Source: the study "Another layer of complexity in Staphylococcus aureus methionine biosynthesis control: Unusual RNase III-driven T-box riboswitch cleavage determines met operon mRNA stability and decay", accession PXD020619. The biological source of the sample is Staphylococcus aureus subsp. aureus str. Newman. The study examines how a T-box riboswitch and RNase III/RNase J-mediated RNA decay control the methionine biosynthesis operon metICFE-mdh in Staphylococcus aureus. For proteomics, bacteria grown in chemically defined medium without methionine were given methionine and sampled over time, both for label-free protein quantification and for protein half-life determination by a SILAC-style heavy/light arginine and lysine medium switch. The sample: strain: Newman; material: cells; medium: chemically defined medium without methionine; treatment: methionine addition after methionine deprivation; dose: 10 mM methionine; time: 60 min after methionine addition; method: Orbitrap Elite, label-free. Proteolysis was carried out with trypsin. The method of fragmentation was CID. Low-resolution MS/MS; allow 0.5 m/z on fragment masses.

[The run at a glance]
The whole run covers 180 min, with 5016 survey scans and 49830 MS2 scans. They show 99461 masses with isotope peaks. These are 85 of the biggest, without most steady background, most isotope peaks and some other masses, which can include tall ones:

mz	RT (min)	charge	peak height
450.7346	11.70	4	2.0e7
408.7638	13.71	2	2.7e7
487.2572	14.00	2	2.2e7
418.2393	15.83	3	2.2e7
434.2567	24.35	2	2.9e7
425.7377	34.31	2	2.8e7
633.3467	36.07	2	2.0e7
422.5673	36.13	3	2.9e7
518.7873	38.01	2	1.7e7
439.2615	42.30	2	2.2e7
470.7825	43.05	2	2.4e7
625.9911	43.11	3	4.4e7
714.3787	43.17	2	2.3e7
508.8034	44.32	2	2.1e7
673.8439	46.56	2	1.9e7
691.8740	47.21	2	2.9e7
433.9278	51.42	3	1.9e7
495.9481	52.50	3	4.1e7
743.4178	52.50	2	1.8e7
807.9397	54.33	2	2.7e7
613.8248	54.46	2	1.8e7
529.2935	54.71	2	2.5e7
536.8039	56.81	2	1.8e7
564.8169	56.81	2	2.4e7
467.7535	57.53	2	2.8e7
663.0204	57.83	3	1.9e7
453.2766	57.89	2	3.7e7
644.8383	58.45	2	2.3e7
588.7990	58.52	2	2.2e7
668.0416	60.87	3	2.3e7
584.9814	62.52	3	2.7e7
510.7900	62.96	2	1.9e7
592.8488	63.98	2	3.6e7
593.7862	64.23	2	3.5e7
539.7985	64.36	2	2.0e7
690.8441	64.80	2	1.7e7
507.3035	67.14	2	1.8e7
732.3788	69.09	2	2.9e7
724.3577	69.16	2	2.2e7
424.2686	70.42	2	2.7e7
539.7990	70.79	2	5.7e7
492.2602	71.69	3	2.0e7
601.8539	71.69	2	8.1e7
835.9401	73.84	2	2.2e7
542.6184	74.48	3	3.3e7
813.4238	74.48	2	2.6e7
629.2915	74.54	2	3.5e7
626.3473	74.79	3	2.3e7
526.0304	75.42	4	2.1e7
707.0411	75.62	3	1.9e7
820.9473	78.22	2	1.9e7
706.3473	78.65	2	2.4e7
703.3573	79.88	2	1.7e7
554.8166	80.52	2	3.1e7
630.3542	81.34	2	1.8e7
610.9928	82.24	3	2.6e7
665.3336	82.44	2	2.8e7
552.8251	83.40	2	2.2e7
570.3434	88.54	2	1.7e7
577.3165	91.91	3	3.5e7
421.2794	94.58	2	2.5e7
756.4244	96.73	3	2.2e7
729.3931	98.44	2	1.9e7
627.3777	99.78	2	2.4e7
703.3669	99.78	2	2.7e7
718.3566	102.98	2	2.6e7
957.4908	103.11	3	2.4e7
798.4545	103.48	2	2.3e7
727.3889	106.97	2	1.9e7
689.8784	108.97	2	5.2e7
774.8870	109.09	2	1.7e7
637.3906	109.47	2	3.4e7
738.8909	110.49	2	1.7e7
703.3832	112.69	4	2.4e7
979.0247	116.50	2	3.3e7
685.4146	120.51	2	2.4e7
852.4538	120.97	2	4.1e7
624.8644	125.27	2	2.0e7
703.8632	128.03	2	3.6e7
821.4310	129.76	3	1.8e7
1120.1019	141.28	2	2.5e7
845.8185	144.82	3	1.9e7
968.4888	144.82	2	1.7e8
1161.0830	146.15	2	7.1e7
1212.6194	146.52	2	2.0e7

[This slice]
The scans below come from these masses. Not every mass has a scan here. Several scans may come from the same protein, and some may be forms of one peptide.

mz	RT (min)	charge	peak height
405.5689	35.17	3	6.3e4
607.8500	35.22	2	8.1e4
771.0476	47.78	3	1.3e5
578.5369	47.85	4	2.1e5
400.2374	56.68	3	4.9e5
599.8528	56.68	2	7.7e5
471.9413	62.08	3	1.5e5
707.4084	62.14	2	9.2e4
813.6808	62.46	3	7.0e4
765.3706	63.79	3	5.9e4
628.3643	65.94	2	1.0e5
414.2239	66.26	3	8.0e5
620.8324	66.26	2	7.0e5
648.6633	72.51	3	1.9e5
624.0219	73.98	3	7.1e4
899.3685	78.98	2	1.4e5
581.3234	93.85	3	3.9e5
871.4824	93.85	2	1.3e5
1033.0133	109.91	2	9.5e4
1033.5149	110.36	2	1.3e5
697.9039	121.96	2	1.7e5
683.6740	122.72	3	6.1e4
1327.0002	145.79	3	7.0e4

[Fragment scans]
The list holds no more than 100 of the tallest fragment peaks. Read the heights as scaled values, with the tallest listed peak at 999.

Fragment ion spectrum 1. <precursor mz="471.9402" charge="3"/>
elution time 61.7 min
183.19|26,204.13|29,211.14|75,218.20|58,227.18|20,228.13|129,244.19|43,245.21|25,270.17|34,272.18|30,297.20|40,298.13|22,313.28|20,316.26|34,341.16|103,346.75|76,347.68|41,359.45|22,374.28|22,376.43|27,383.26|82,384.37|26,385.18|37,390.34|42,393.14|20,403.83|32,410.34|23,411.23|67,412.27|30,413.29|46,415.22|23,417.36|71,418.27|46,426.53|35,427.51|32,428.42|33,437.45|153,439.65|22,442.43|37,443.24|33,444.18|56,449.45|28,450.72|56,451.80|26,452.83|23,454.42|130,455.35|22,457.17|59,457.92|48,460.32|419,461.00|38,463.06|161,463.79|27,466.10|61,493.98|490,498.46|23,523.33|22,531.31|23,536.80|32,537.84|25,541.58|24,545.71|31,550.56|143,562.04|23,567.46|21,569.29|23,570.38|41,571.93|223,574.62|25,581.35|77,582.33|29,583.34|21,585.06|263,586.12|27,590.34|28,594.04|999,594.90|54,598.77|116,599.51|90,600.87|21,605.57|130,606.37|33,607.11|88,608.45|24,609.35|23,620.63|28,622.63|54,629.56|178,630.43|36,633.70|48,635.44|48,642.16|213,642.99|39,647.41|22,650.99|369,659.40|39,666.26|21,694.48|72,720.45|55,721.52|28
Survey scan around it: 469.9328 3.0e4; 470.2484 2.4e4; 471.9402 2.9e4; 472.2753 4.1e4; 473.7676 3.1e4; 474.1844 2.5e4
Putative IDs:
1) LNSIIIEAADKAR: 99%
From: Methylenetetrahydrofolate--tRNA-(uracil-5-)-methyltransferase TrmFO (trmFO, A6QGF1)
Peak annotations: 594.04 -> y11++, 493.98 -> y9++, 650.99 -> y12++, 585.06 -> b11++ or y11-H2O++, 437.45 -> y8++, 550.56 -> y10++, 454.42 -> b9-H2O++, 228.13 -> b2, 383.26 -> b7-H2O++, 374.28 -> y3

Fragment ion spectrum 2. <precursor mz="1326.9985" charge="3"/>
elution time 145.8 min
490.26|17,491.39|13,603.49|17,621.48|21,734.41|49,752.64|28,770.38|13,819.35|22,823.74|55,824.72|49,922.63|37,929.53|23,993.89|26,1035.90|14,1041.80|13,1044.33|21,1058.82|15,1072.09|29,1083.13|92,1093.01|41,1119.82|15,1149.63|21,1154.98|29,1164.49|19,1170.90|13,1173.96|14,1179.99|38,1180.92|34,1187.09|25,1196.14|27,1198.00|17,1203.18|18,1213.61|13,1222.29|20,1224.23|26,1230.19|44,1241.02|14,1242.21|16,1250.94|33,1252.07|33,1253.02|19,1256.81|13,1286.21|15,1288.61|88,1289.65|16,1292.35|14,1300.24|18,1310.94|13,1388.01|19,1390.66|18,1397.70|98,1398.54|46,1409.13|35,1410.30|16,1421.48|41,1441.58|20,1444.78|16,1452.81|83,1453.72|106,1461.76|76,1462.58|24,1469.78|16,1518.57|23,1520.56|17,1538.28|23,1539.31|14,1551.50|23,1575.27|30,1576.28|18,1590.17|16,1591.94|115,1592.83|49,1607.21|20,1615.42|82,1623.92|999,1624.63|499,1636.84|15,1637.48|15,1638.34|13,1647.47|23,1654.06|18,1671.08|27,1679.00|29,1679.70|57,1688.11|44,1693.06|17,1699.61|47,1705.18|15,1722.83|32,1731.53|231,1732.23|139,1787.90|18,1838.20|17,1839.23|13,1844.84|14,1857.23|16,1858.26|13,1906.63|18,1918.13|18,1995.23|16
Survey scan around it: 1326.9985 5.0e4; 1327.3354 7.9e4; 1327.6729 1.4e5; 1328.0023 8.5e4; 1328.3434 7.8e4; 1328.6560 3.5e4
Putative IDs:
1) YELISQPNIQFAGQM(+15.99)TGVEGYVESAASGLVAGINLAHK: 98%
From: Methylenetetrahydrofolate--tRNA-(uracil-5-)-methyltransferase TrmFO (trmFO, A6QGF1)
Peak annotations: 1397.70 -> y28++, 1288.61 -> y26++, 823.74 -> y8, 734.41 -> b6, 1699.61 -> b33++, 1179.99 -> y12, 922.63 -> y9, 1409.13 -> y15, 1180.92 -> y12 isotope, 1250.94 -> y13, 1575.27 -> y31++, 752.64 -> y7, 993.89 -> y20++, 819.35 -> y17++, 1410.30 -> y15 isotope

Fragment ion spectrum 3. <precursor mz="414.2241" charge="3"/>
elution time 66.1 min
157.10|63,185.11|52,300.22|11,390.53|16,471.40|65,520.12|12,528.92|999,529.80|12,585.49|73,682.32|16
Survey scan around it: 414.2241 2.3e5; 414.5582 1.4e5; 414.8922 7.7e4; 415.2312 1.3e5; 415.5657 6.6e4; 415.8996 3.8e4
Putative IDs:
1) ALDYLENFKK: 90%
From: Methylenetetrahydrofolate--tRNA-(uracil-5-)-methyltransferase TrmFO (trmFO, A6QGF1)
Peak annotations: 528.92 -> y8++, 585.49 -> y9++, 471.40 -> y7++, 157.10 -> a2, 185.11 -> b2, 300.22 -> b3

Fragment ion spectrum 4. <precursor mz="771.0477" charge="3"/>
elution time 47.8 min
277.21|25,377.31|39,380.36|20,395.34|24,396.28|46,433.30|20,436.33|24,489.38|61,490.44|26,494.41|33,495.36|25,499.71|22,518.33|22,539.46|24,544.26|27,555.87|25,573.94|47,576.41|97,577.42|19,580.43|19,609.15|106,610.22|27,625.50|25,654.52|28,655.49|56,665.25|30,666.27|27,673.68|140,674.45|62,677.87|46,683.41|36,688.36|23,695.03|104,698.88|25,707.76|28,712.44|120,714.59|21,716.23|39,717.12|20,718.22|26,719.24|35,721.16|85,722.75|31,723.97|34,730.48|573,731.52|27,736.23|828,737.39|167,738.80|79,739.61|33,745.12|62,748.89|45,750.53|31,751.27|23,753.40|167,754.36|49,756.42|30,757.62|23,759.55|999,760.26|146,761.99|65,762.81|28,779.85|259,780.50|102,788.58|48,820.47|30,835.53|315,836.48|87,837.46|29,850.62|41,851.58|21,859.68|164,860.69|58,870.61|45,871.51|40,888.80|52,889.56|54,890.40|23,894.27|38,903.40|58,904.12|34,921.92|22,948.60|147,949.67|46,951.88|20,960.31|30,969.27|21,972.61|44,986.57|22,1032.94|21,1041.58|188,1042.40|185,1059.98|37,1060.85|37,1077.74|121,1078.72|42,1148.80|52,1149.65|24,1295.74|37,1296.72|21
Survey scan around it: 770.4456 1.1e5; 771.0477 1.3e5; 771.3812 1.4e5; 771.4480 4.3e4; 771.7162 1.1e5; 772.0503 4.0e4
Putative IDs:
1) QTPAHHTDKFAELVC(+57.02)SNSLR: 99%
From: Methylenetetrahydrofolate--tRNA-(uracil-5-)-methyltransferase TrmFO (trmFO, A6QGF1)
Peak annotations: 736.23 -> y6, 835.53 -> y7, 779.85 -> b14-H2O++ or b14-NH3++, 1041.58 -> y18++, 737.39 -> y6 isotope, 859.68 -> b15-H2O++, 948.60 -> y8, 673.68 -> b12-H2O++, 1077.74 -> y9, 712.44 -> y12++, 695.03 -> y18+++, 576.41 -> y5, 836.48 -> y7 isotope, 489.38 -> y4, 788.58 -> b14++, 949.67 -> y8 isotope, 1078.72 -> y9 isotope, 1295.74 -> y11, 820.47 -> y14++, 756.42 -> b7-NH3, 490.44 -> y4 isotope, 518.33 -> b5-NH3, 1296.72 -> y11 isotope, 577.42 -> y5 isotope

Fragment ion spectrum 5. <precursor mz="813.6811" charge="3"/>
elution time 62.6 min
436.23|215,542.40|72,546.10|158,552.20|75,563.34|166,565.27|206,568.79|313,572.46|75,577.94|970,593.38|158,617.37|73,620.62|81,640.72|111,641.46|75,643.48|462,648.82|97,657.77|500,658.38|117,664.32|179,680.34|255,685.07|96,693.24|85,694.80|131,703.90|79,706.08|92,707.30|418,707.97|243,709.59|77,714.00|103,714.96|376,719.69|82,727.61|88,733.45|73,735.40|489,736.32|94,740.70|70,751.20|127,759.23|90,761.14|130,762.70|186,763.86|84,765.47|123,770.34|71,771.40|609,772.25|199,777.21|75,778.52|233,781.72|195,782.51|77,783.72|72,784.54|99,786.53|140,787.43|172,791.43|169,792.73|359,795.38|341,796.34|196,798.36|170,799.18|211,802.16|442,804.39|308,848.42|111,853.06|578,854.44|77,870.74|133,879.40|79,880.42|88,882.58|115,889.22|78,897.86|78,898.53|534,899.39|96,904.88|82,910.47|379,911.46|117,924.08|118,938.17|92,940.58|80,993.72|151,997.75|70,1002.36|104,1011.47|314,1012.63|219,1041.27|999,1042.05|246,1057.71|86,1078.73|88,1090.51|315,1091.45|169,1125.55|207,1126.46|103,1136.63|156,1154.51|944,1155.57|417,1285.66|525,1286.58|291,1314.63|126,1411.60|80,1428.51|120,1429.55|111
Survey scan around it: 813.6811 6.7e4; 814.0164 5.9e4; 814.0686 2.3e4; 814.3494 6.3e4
Putative IDs:
1) YDKGEAAYLNC(+57.02)PM(+15.99)TEDEFNR: 99%
From: Methylenetetrahydrofolate--tRNA-(uracil-5-)-methyltransferase TrmFO (trmFO, A6QGF1)
Peak annotations: 577.94 -> y9++, 1154.51 -> y9, 771.40 -> y12++, 853.06 -> y13++, 898.53 -> b8, 1285.66 -> b11, 657.77 -> y10++, 735.40 -> b7, 643.48 -> b11++, 1155.57 -> y9 isotope, 910.47 -> y7, 714.96 -> y11++, 1011.47 -> b9, 1286.58 -> b11 isotope, 680.34 -> y5, 1012.63 -> b9 isotope, 436.23 -> y3 or a4, 1125.55 -> b10, 565.27 -> y4, 664.32 -> b6, 791.43 -> y6-H2O, 563.34 -> b10++, 593.38 -> b5, 1314.63 -> y10, 765.47 -> b13++, 924.08 -> y15++, 911.46 -> y7 isotope, 1126.46 -> b10 isotope, 899.39 -> b8 isotope, 736.32 -> b7 isotope, 938.17 -> b16++, 880.42 -> b15++ or b8-H2O, 1411.60 -> y11-NH3, 879.40 -> y14-H2O++

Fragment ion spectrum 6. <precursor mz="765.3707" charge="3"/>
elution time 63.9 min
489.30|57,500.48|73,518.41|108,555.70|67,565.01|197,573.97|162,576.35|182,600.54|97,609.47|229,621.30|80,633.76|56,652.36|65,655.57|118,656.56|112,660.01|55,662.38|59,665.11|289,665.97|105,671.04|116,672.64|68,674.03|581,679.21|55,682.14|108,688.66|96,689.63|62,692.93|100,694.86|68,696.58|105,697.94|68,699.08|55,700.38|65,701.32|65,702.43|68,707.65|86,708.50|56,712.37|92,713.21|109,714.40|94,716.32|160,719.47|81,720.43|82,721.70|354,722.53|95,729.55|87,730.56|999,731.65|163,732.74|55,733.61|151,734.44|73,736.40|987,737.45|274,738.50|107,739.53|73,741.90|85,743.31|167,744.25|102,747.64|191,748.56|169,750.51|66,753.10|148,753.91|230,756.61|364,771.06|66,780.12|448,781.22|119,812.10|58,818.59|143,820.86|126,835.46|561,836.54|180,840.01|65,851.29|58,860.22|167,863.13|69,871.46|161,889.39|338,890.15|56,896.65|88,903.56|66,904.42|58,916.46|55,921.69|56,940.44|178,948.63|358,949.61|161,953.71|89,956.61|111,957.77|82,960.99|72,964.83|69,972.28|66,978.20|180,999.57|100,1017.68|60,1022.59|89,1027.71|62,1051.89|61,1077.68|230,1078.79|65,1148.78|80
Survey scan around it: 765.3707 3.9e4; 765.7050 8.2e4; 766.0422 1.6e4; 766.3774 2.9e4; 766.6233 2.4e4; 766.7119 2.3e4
Against scan 4, this peptide measures about 17.03 Da lighter. Recurring here: scan 4's y4, y5, y6, y7, y8, y9 and y12++. Shifted by that mass, divided by the ion's charge: scan 4's b14++ to 780.12.
Putative IDs:
1) (-17.03)-QTPAHHTDKFAELVC(+57.02)SNSLR: 99%
From: Methylenetetrahydrofolate--tRNA-(uracil-5-)-methyltransferase TrmFO (trmFO, A6QGF1)
Peak annotations: 730.56 -> b13++, 736.40 -> y6, 674.03 -> b12++, 835.46 -> y7, 780.12 -> b14++, 756.61 -> b7, 948.63 -> y8, 721.70 -> b13-H2O++, 889.39 -> y15++, 737.45 -> y6 isotope, 1077.68 -> y9, 609.47 -> b11++, 576.35 -> y5, 836.54 -> y7 isotope, 860.22 -> b15++, 573.97 -> b10++ or b15+++, 871.46 -> b8, 949.61 -> y8 isotope, 518.41 -> b5, 999.57 -> b9, 712.37 -> y12++, 1148.78 -> y10, 903.56 -> b16++, 1078.79 -> y9 isotope, 489.30 -> y4

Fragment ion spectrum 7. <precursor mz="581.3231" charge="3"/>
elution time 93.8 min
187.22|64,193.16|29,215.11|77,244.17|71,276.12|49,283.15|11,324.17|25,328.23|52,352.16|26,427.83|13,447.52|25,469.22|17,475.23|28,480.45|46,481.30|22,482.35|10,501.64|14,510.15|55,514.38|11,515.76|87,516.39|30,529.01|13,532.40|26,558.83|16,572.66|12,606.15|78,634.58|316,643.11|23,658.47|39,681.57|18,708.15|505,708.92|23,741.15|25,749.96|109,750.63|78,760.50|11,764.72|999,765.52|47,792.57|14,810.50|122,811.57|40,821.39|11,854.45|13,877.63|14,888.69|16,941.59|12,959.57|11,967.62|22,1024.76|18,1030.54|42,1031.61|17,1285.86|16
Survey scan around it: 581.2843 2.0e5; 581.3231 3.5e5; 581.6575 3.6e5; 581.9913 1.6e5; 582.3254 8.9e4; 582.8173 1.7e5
Putative IDs:
1) TLLFGPMKPVGLEDPK: 99%
From: Methylenetetrahydrofolate--tRNA-(uracil-5-)-methyltransferase TrmFO (trmFO, A6QGF1)
Peak annotations: 764.72 -> y14++, 708.15 -> y13++, 634.58 -> y12++, 749.96 -> b14++, 215.11 -> b2, 244.17 -> y2, 187.22 -> a2, 510.15 -> y14+++, 328.23 -> b3, 658.47 -> y6, 475.23 -> b4, 532.40 -> b5, 967.62 -> b9-H2O, 854.45 -> y8

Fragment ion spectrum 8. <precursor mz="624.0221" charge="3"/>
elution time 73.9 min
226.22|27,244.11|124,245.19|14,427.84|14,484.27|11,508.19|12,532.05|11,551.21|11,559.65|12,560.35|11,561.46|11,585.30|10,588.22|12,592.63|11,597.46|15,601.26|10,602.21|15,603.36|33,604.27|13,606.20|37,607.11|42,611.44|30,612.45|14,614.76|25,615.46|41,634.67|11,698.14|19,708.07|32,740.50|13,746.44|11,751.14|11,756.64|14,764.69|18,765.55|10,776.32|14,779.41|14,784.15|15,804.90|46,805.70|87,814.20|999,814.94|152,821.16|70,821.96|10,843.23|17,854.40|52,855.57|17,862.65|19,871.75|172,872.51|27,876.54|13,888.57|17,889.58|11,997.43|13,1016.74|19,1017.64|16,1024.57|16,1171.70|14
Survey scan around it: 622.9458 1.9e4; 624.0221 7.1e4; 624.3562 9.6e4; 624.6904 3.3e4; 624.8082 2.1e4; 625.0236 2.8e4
Relative to scan 7, this peptide measures about 128.10 Da heavier. The peaks in common include scan 7's y2, y8 and y13++. Shifted by that mass, divided by the ion's charge: that scan's b4 to 603.36 (b5 here), b14++ to 814.20 (b15++ here).
Putative IDs:
1) KTLLFGPMKPVGLEDPK: 99%
From: Methylenetetrahydrofolate--tRNA-(uracil-5-)-methyltransferase TrmFO (trmFO, A6QGF1)
Peak annotations: 814.20 -> b15++, 871.75 -> y16++, 244.11 -> y2, 805.70 -> b15-NH3++, 821.16 -> y15++, 854.40 -> y8, 804.90 -> b15-H2O++, 607.11 -> b11++, 603.36 -> b5, 708.07 -> y13++, 226.22 -> y2-H2O, 855.57 -> y8 isotope, 604.27 -> b5 isotope

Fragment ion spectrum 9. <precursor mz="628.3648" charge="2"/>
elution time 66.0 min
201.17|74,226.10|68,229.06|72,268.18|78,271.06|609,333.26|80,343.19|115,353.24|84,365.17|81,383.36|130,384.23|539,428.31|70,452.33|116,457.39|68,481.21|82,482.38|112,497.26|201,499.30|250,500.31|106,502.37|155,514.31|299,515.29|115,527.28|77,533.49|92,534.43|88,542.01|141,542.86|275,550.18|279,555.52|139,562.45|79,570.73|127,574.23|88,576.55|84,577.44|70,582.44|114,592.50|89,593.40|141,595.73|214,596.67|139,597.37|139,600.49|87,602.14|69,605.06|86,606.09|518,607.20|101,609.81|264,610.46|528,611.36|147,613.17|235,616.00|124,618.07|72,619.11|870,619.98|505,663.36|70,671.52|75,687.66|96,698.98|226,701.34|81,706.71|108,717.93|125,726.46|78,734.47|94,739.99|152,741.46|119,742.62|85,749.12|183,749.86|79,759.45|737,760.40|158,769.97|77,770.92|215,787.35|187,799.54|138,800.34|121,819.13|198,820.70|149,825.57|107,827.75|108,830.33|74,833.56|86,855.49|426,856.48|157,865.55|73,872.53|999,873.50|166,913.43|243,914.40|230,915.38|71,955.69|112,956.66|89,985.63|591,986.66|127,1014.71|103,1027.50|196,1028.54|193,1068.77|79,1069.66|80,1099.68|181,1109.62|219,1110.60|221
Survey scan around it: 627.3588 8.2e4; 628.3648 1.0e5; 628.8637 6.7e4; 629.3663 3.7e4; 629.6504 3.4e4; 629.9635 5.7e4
Putative IDs:
1) (+57.02)-VNLIEMRPVK: 80%
2) something unlisted: 20%
From: Methylenetetrahydrofolate--tRNA-(uracil-5-)-methyltransferase TrmFO (trmFO, A6QGF1), if the peptide is right
Peak annotations: 872.53 -> y7, 619.11 -> precursor-H2O++, 759.45 -> y6, 271.06 -> b2, 985.63 -> y8, 384.23 -> b3, 855.49 -> y7-NH3, 499.30 -> y4, 913.43 -> b7, 1109.62 -> b9, 497.26 -> b4, 1099.68 -> y9, 873.50 -> y7 isotope, 760.40 -> y6 isotope, 856.48 -> y7-NH3 isotope, 986.66 -> y8 isotope, 343.19 -> y3, 500.31 -> y4 isotope, 457.39 -> b7++

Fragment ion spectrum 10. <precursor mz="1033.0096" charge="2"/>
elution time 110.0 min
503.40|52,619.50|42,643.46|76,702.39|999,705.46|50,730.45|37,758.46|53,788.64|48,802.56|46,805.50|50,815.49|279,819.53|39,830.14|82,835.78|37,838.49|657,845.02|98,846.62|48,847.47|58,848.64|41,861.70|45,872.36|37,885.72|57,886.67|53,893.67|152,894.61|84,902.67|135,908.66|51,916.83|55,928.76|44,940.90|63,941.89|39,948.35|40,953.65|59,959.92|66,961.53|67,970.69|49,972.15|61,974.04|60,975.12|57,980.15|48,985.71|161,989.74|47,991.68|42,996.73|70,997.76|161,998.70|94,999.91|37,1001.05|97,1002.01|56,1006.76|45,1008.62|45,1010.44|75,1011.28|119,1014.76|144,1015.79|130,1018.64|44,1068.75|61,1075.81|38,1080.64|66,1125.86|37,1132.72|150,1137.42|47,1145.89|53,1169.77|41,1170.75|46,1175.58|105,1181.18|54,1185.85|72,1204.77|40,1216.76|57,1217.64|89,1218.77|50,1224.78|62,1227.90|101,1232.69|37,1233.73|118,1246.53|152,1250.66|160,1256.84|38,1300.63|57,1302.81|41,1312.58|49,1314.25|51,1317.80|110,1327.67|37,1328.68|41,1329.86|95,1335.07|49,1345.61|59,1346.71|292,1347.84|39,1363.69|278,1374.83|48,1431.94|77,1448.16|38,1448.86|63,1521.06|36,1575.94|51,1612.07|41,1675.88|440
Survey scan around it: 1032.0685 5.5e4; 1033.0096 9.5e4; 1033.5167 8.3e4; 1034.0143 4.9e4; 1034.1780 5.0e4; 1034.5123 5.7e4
Putative IDs:
1) NFQPM(+15.99)NANFGLLPSLETR: 99%
From: Methylenetetrahydrofolate--tRNA-(uracil-5-)-methyltransferase TrmFO (trmFO, A6QGF1)
Peak annotations: 702.39 -> y6, 838.49 -> y15++, 1675.88 -> y15, 1346.71 -> b12-NH3, 815.49 -> y7, 1363.69 -> b12, 985.71 -> y9, 1250.66 -> b11, 893.67 -> y16-H2O++, 1132.72 -> y10, 902.67 -> y16++, 1317.80 -> y12, 1080.64 -> b9, 1345.61 -> b12-H2O, 1137.42 -> b10, 819.53 -> b7, 1347.84 -> b12-NH3 isotope

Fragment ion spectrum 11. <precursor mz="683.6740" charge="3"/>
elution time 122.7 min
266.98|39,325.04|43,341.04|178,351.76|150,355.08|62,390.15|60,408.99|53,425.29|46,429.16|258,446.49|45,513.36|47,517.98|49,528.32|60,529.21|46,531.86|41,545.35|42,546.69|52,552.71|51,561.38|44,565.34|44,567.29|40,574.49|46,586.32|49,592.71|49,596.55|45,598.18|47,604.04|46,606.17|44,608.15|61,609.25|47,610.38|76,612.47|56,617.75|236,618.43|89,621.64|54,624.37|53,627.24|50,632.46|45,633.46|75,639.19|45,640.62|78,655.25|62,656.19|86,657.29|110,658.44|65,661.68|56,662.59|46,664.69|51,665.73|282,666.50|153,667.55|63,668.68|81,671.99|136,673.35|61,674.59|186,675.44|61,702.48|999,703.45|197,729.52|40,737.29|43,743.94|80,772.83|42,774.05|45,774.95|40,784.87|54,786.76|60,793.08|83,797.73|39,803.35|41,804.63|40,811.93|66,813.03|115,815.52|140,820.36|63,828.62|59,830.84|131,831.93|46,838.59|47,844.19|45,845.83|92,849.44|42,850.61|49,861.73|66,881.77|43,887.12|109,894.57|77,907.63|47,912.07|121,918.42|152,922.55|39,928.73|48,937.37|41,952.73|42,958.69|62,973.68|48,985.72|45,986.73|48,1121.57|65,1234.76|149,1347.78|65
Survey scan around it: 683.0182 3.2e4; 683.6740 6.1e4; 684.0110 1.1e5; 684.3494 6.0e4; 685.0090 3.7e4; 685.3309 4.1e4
Relative to scan 10, this peptide measures about 16.00 Da lighter. The peaks in common include scan 10's y6, y7 and y9. Moved by the same mass, divided by the ion's charge: that scan's b7 to 803.35, b10 to 1121.57, b11 to 1234.76, b12 to 1347.78, y15++ to 830.84.
Putative IDs:
1) NFQPMNANFGLLPSLETR: 90%
From: Methylenetetrahydrofolate--tRNA-(uracil-5-)-methyltransferase TrmFO (trmFO, A6QGF1)
Peak annotations: 702.48 -> y6, 665.73 -> b12-H2O++, 617.75 -> b11++, 703.45 -> y6 isotope, 674.59 -> b12++, 351.76 -> y6++, 1234.76 -> b11, 815.52 -> y7, 830.84 -> y15++, 618.43 -> b5, 894.57 -> y16++, 1121.57 -> b10, 1347.78 -> b12, 390.15 -> b3, 928.73 -> y8, 985.72 -> y9, 803.35 -> b7

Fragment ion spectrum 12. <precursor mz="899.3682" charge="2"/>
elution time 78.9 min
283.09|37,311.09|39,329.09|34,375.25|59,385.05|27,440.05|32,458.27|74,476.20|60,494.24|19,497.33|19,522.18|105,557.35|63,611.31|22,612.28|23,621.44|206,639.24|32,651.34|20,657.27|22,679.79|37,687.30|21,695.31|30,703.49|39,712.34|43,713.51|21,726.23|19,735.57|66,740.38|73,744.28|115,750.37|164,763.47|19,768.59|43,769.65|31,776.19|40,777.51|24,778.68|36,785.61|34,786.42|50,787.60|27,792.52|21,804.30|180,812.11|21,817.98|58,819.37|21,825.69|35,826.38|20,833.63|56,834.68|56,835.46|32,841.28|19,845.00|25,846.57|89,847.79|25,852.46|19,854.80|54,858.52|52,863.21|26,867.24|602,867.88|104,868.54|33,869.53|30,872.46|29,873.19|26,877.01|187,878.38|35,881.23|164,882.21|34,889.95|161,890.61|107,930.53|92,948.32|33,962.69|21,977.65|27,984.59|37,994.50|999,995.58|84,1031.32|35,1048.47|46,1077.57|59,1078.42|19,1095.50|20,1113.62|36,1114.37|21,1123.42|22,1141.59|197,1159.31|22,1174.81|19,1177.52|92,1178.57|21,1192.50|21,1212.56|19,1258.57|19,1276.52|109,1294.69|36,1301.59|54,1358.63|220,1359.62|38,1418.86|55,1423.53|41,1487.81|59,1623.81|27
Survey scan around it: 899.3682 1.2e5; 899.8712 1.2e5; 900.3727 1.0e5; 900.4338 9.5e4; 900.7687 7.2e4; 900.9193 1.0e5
Putative IDs:
1) YFEGC(+57.02)M(+15.99)PFEVM(+15.99)AER: 99%
From: Methylenetetrahydrofolate--tRNA-(uracil-5-)-methyltransferase TrmFO (trmFO, A6QGF1)
Peak annotations: 994.50 -> y8, 1358.63 -> y11, 621.44 -> y5, 1141.59 -> y9, 804.30 -> b6, 750.37 -> y6, 744.28 -> y12++, 1276.52 -> b10, 890.61 -> precursor-H2O++, 522.18 -> y4, 1177.52 -> b9, 995.58 -> y8 isotope, 375.25 -> y3, 1301.59 -> y10, 786.42 -> b6-H2O, 1048.47 -> b8, 1423.53 -> b11, 311.09 -> b2, 1359.62 -> y11 isotope, 679.79 -> y11++, 283.09 -> a2, 639.24 -> b5-H2O, 787.60 -> b6-H2O isotope, 657.27 -> b5, 1123.42 -> y9-H2O, 1178.57 -> b9 isotope, 651.34 -> y10++, 1258.57 -> b10-H2O, 497.33 -> b4

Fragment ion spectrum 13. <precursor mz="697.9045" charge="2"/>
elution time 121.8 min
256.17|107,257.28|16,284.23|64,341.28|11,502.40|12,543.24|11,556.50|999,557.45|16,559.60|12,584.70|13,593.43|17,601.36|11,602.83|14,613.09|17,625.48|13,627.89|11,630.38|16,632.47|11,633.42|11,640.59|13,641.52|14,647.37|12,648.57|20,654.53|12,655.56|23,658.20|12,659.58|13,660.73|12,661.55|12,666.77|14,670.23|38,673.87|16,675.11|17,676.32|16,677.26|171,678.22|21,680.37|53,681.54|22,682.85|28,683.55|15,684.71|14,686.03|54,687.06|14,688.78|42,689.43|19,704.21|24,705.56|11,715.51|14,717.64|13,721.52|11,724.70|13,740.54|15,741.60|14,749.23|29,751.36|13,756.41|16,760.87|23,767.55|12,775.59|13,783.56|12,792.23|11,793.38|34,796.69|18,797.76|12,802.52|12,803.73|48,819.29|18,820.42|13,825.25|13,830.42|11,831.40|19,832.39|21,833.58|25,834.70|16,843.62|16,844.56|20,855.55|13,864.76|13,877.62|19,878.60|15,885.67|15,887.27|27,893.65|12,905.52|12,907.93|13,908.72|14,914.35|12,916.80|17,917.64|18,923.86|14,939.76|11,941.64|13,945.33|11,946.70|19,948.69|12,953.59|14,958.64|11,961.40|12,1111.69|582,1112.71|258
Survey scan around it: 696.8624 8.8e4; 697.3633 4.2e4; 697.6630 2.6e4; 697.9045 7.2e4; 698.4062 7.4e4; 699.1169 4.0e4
Putative IDs:
1) (+57.02)-LIPGLENVDIVR: 45%
2) something unlisted: 55%
From: Methylenetetrahydrofolate--tRNA-(uracil-5-)-methyltransferase TrmFO (trmFO, A6QGF1), if the peptide is right
Peak annotations: 556.50 -> y10++, 1111.69 -> y10, 1112.71 -> y10 isotope, 256.17 -> a2 or y2-H2O, 284.23 -> b2, 680.37 -> b6, 681.54 -> b6 isotope, 844.56 -> y7

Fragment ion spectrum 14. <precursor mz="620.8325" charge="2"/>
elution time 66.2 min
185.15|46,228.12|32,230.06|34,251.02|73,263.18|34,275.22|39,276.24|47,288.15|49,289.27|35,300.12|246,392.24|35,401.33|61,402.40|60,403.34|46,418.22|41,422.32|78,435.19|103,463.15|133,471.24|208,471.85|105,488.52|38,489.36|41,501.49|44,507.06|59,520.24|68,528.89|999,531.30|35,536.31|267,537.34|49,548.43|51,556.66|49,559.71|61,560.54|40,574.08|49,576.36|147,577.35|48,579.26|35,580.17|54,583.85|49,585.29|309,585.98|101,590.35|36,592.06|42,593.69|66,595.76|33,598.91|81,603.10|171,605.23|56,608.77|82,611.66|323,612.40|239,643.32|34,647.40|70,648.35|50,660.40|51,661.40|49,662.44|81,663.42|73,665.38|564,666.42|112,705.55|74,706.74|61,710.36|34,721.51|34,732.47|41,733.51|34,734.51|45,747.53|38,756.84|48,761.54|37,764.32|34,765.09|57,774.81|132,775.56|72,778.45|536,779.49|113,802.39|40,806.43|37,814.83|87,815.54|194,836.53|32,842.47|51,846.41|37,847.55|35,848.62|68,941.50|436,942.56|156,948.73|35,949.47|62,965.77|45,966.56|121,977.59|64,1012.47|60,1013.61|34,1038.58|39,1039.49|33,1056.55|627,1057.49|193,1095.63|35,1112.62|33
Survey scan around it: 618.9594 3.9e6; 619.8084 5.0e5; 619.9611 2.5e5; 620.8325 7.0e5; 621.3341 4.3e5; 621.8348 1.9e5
The same neutral mass as scan 3, in a different charge state and at about the same time. Recurring here: scan 3's b2, b3, y7++, y8++ and y9++.
Putative IDs:
1) ALDYLENFKK: 99%
From: Methylenetetrahydrofolate--tRNA-(uracil-5-)-methyltransferase TrmFO (trmFO, A6QGF1)
Peak annotations: 528.89 -> y8++, 1056.55 -> y8, 665.38 -> y5, 778.45 -> y6, 941.50 -> y7, 611.66 -> precursor-H2O++, 585.29 -> y9++, 536.31 -> y4, 300.12 -> b3, 471.24 -> y7++, 1057.49 -> y8 isotope, 942.56 -> y7 isotope, 576.36 -> b5, 463.15 -> b4, 966.56 -> b8, 779.49 -> y6 isotope, 666.42 -> y5 isotope, 435.19 -> a4, 422.32 -> y3, 647.40 -> y5-H2O, 949.47 -> b8-NH3, 537.34 -> y4 isotope, 577.35 -> b5 isotope, 185.15 -> b2, 802.39 -> b7-NH3, 275.22 -> y2, 1038.58 -> y8-H2O

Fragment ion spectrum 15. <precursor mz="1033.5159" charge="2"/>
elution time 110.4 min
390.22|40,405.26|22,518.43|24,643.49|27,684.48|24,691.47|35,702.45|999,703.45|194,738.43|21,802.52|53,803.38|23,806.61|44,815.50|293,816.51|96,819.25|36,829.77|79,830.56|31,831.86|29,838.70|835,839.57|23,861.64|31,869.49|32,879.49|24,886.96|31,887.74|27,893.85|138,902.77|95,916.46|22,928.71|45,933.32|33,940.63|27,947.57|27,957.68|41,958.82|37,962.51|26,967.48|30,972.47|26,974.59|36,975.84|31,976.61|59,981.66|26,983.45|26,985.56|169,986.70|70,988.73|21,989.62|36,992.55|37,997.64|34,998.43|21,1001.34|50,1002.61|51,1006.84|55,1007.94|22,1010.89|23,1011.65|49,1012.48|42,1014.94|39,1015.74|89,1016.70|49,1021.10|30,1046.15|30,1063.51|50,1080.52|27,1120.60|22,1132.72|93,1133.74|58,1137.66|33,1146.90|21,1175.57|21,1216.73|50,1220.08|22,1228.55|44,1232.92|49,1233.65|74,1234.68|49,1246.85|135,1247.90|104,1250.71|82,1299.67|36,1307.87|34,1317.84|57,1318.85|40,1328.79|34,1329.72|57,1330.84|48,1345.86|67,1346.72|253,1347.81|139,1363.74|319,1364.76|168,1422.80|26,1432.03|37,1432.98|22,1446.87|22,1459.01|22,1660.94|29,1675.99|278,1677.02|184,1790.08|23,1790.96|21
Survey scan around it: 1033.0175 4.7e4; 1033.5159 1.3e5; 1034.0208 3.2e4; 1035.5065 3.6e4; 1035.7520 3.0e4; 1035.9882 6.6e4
Putative IDs:
1) NFQPM(+15.99)NANFGLLPSLETR at M+1: 95%
From: Methylenetetrahydrofolate--tRNA-(uracil-5-)-methyltransferase TrmFO (trmFO, A6QGF1)
Peak annotations: 702.45 -> y6, 838.70 -> y15++, 1363.74 -> b12, 815.50 -> y7, 1675.99 -> y15, 1346.72 -> b12-NH3, 703.45 -> y6 isotope, 1677.02 -> y15 isotope, 985.56 -> y9, 1364.76 -> b12 isotope, 1347.81 -> b12-NH3 isotope, 893.85 -> y16-H2O++, 1246.85 -> y11, 1247.90 -> y11 isotope, 816.51 -> y7 isotope, 902.77 -> y16++, 1132.72 -> y10, 1250.71 -> b11, 1233.65 -> b11-NH3, 986.70 -> y9 isotope, 1345.86 -> b12-H2O, 1133.74 -> y10 isotope, 1317.84 -> y12, 802.52 -> b7-NH3, 1063.51 -> b9-NH3, 1234.68 -> b11-NH3 isotope, 928.71 -> y8, 390.22 -> b3, 1318.85 -> y12 isotope, 933.32 -> b8, 1137.66 -> b10, 1660.94 -> b15, 1080.52 -> b9, 684.48 -> y6-H2O, 518.43 -> y4, 803.38 -> b7-NH3 isotope, 1790.08 -> b16, 916.46 -> b8-NH3, 1120.60 -> b10-NH3, 405.26 -> y3, 1790.96 -> b16 isotope

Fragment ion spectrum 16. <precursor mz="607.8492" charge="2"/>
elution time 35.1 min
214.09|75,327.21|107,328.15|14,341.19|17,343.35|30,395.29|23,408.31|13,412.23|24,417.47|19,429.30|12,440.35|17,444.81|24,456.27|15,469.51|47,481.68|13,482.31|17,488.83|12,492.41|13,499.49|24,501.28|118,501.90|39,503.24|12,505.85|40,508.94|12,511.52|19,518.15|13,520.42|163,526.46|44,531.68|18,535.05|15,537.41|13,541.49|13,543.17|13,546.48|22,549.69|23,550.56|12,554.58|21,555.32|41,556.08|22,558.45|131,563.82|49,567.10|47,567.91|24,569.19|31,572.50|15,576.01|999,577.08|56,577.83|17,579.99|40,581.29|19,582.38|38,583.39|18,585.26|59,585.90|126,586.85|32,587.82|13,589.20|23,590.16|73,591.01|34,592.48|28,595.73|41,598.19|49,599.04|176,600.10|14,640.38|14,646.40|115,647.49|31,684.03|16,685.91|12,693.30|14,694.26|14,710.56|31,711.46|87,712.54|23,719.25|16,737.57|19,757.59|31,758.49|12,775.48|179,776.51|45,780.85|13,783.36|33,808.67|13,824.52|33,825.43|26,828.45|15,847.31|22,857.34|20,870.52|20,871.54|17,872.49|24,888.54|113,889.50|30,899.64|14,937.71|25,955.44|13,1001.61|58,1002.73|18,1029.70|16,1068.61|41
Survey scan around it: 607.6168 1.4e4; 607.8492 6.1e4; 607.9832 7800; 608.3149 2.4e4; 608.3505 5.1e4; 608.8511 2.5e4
Putative IDs:
1) VNLIEM(+15.99)RPVK: 99%
From: Methylenetetrahydrofolate--tRNA-(uracil-5-)-methyltransferase TrmFO (trmFO, A6QGF1)
Peak annotations: 775.48 -> y6, 599.04 -> precursor-H2O++, 558.45 -> y9++, 501.28 -> y8++, 646.40 -> y5, 888.54 -> y7, 327.21 -> b3, 214.09 -> b2, 1001.61 -> y8, 776.51 -> y6 isotope, 1068.61 -> b9, 647.49 -> y5 isotope, 889.50 -> y7 isotope, 343.35 -> y3, 412.23 -> a4, 444.81 -> y7++, 499.49 -> y4, 872.49 -> b7, 1002.73 -> y8 isotope

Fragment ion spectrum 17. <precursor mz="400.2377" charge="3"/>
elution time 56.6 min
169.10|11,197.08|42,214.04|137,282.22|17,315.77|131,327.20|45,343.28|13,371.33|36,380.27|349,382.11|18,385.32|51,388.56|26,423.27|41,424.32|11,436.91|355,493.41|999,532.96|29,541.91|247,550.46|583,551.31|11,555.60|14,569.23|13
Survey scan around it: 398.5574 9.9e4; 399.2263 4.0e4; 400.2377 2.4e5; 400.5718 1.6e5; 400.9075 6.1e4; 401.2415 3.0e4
Compared with scan 16, the neutral mass is about 15.99 Da lighter. Shared peaks include scan 16's b2 and b3. Shifted by that mass, divided by the ion's charge: that scan's y7++ to 436.91, y8++ to 493.41, y9++ to 550.46.
Putative IDs:
1) VNLIEMRPVK: 99%
From: Methylenetetrahydrofolate--tRNA-(uracil-5-)-methyltransferase TrmFO (trmFO, A6QGF1)
Peak annotations: 493.41 -> y8++, 550.46 -> y9++, 436.91 -> y7++, 380.27 -> y6++, 214.04 -> b2, 315.77 -> y5++, 327.20 -> b3, 197.08 -> b2-NH3, 423.27 -> b4-NH3, 371.33 -> y6-H2O++, 424.32 -> b4-NH3 isotope

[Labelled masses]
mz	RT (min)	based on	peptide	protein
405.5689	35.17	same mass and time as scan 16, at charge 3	VNLIEM(+15.99)RPVK	trmFO
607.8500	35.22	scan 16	VNLIEM(+15.99)RPVK	trmFO
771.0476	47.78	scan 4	QTPAHHTDKFAELVC(+57.02)SNSLR	trmFO
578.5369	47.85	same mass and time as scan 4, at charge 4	QTPAHHTDKFAELVC(+57.02)SNSLR	trmFO
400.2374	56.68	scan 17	VNLIEMRPVK	trmFO
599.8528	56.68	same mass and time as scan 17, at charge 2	VNLIEMRPVK	trmFO
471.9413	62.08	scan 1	LNSIIIEAADKAR	trmFO
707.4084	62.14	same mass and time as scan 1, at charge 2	LNSIIIEAADKAR	trmFO
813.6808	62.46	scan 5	YDKGEAAYLNC(+57.02)PM(+15.99)TEDEFNR	trmFO
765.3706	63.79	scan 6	(-17.03)-QTPAHHTDKFAELVC(+57.02)SNSLR	trmFO
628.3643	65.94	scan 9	(+57.02)-VNLIEMRPVK (uncertain)	trmFO, if the peptide is right
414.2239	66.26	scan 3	ALDYLENFKK	trmFO
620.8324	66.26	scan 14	ALDYLENFKK	trmFO
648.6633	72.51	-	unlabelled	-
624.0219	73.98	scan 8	KTLLFGPMKPVGLEDPK	trmFO
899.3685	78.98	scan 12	YFEGC(+57.02)M(+15.99)PFEVM(+15.99)AER	trmFO
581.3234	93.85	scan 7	TLLFGPMKPVGLEDPK	trmFO
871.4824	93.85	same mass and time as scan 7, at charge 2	TLLFGPMKPVGLEDPK	trmFO
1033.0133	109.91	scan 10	NFQPM(+15.99)NANFGLLPSLETR	trmFO
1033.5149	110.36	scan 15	NFQPM(+15.99)NANFGLLPSLETR at M+1	trmFO
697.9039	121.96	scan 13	(+57.02)-LIPGLENVDIVR (only a guess)	trmFO, if the peptide is right
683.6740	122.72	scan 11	NFQPMNANFGLLPSLETR	trmFO
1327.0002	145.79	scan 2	YELISQPNIQFAGQM(+15.99)TGVEGYVESAASGLVAGINLAHK	trmFO

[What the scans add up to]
- Scans 1, 2, 3, 4, 5, 6, 7, 8, 10, 11, 12, 14, 15, 16 and 17: 10 peptides of Methylenetetrahydrofolate--tRNA-(uracil-5-)-methyltransferase TrmFO (trmFO, A6QGF1). These scans cover residues 28-57, 75-87, 181-200, 221-234, 237-253, 325-362, 392-409 and 424-433 of its 435 residues. Scans 9 and 13 may belong here too.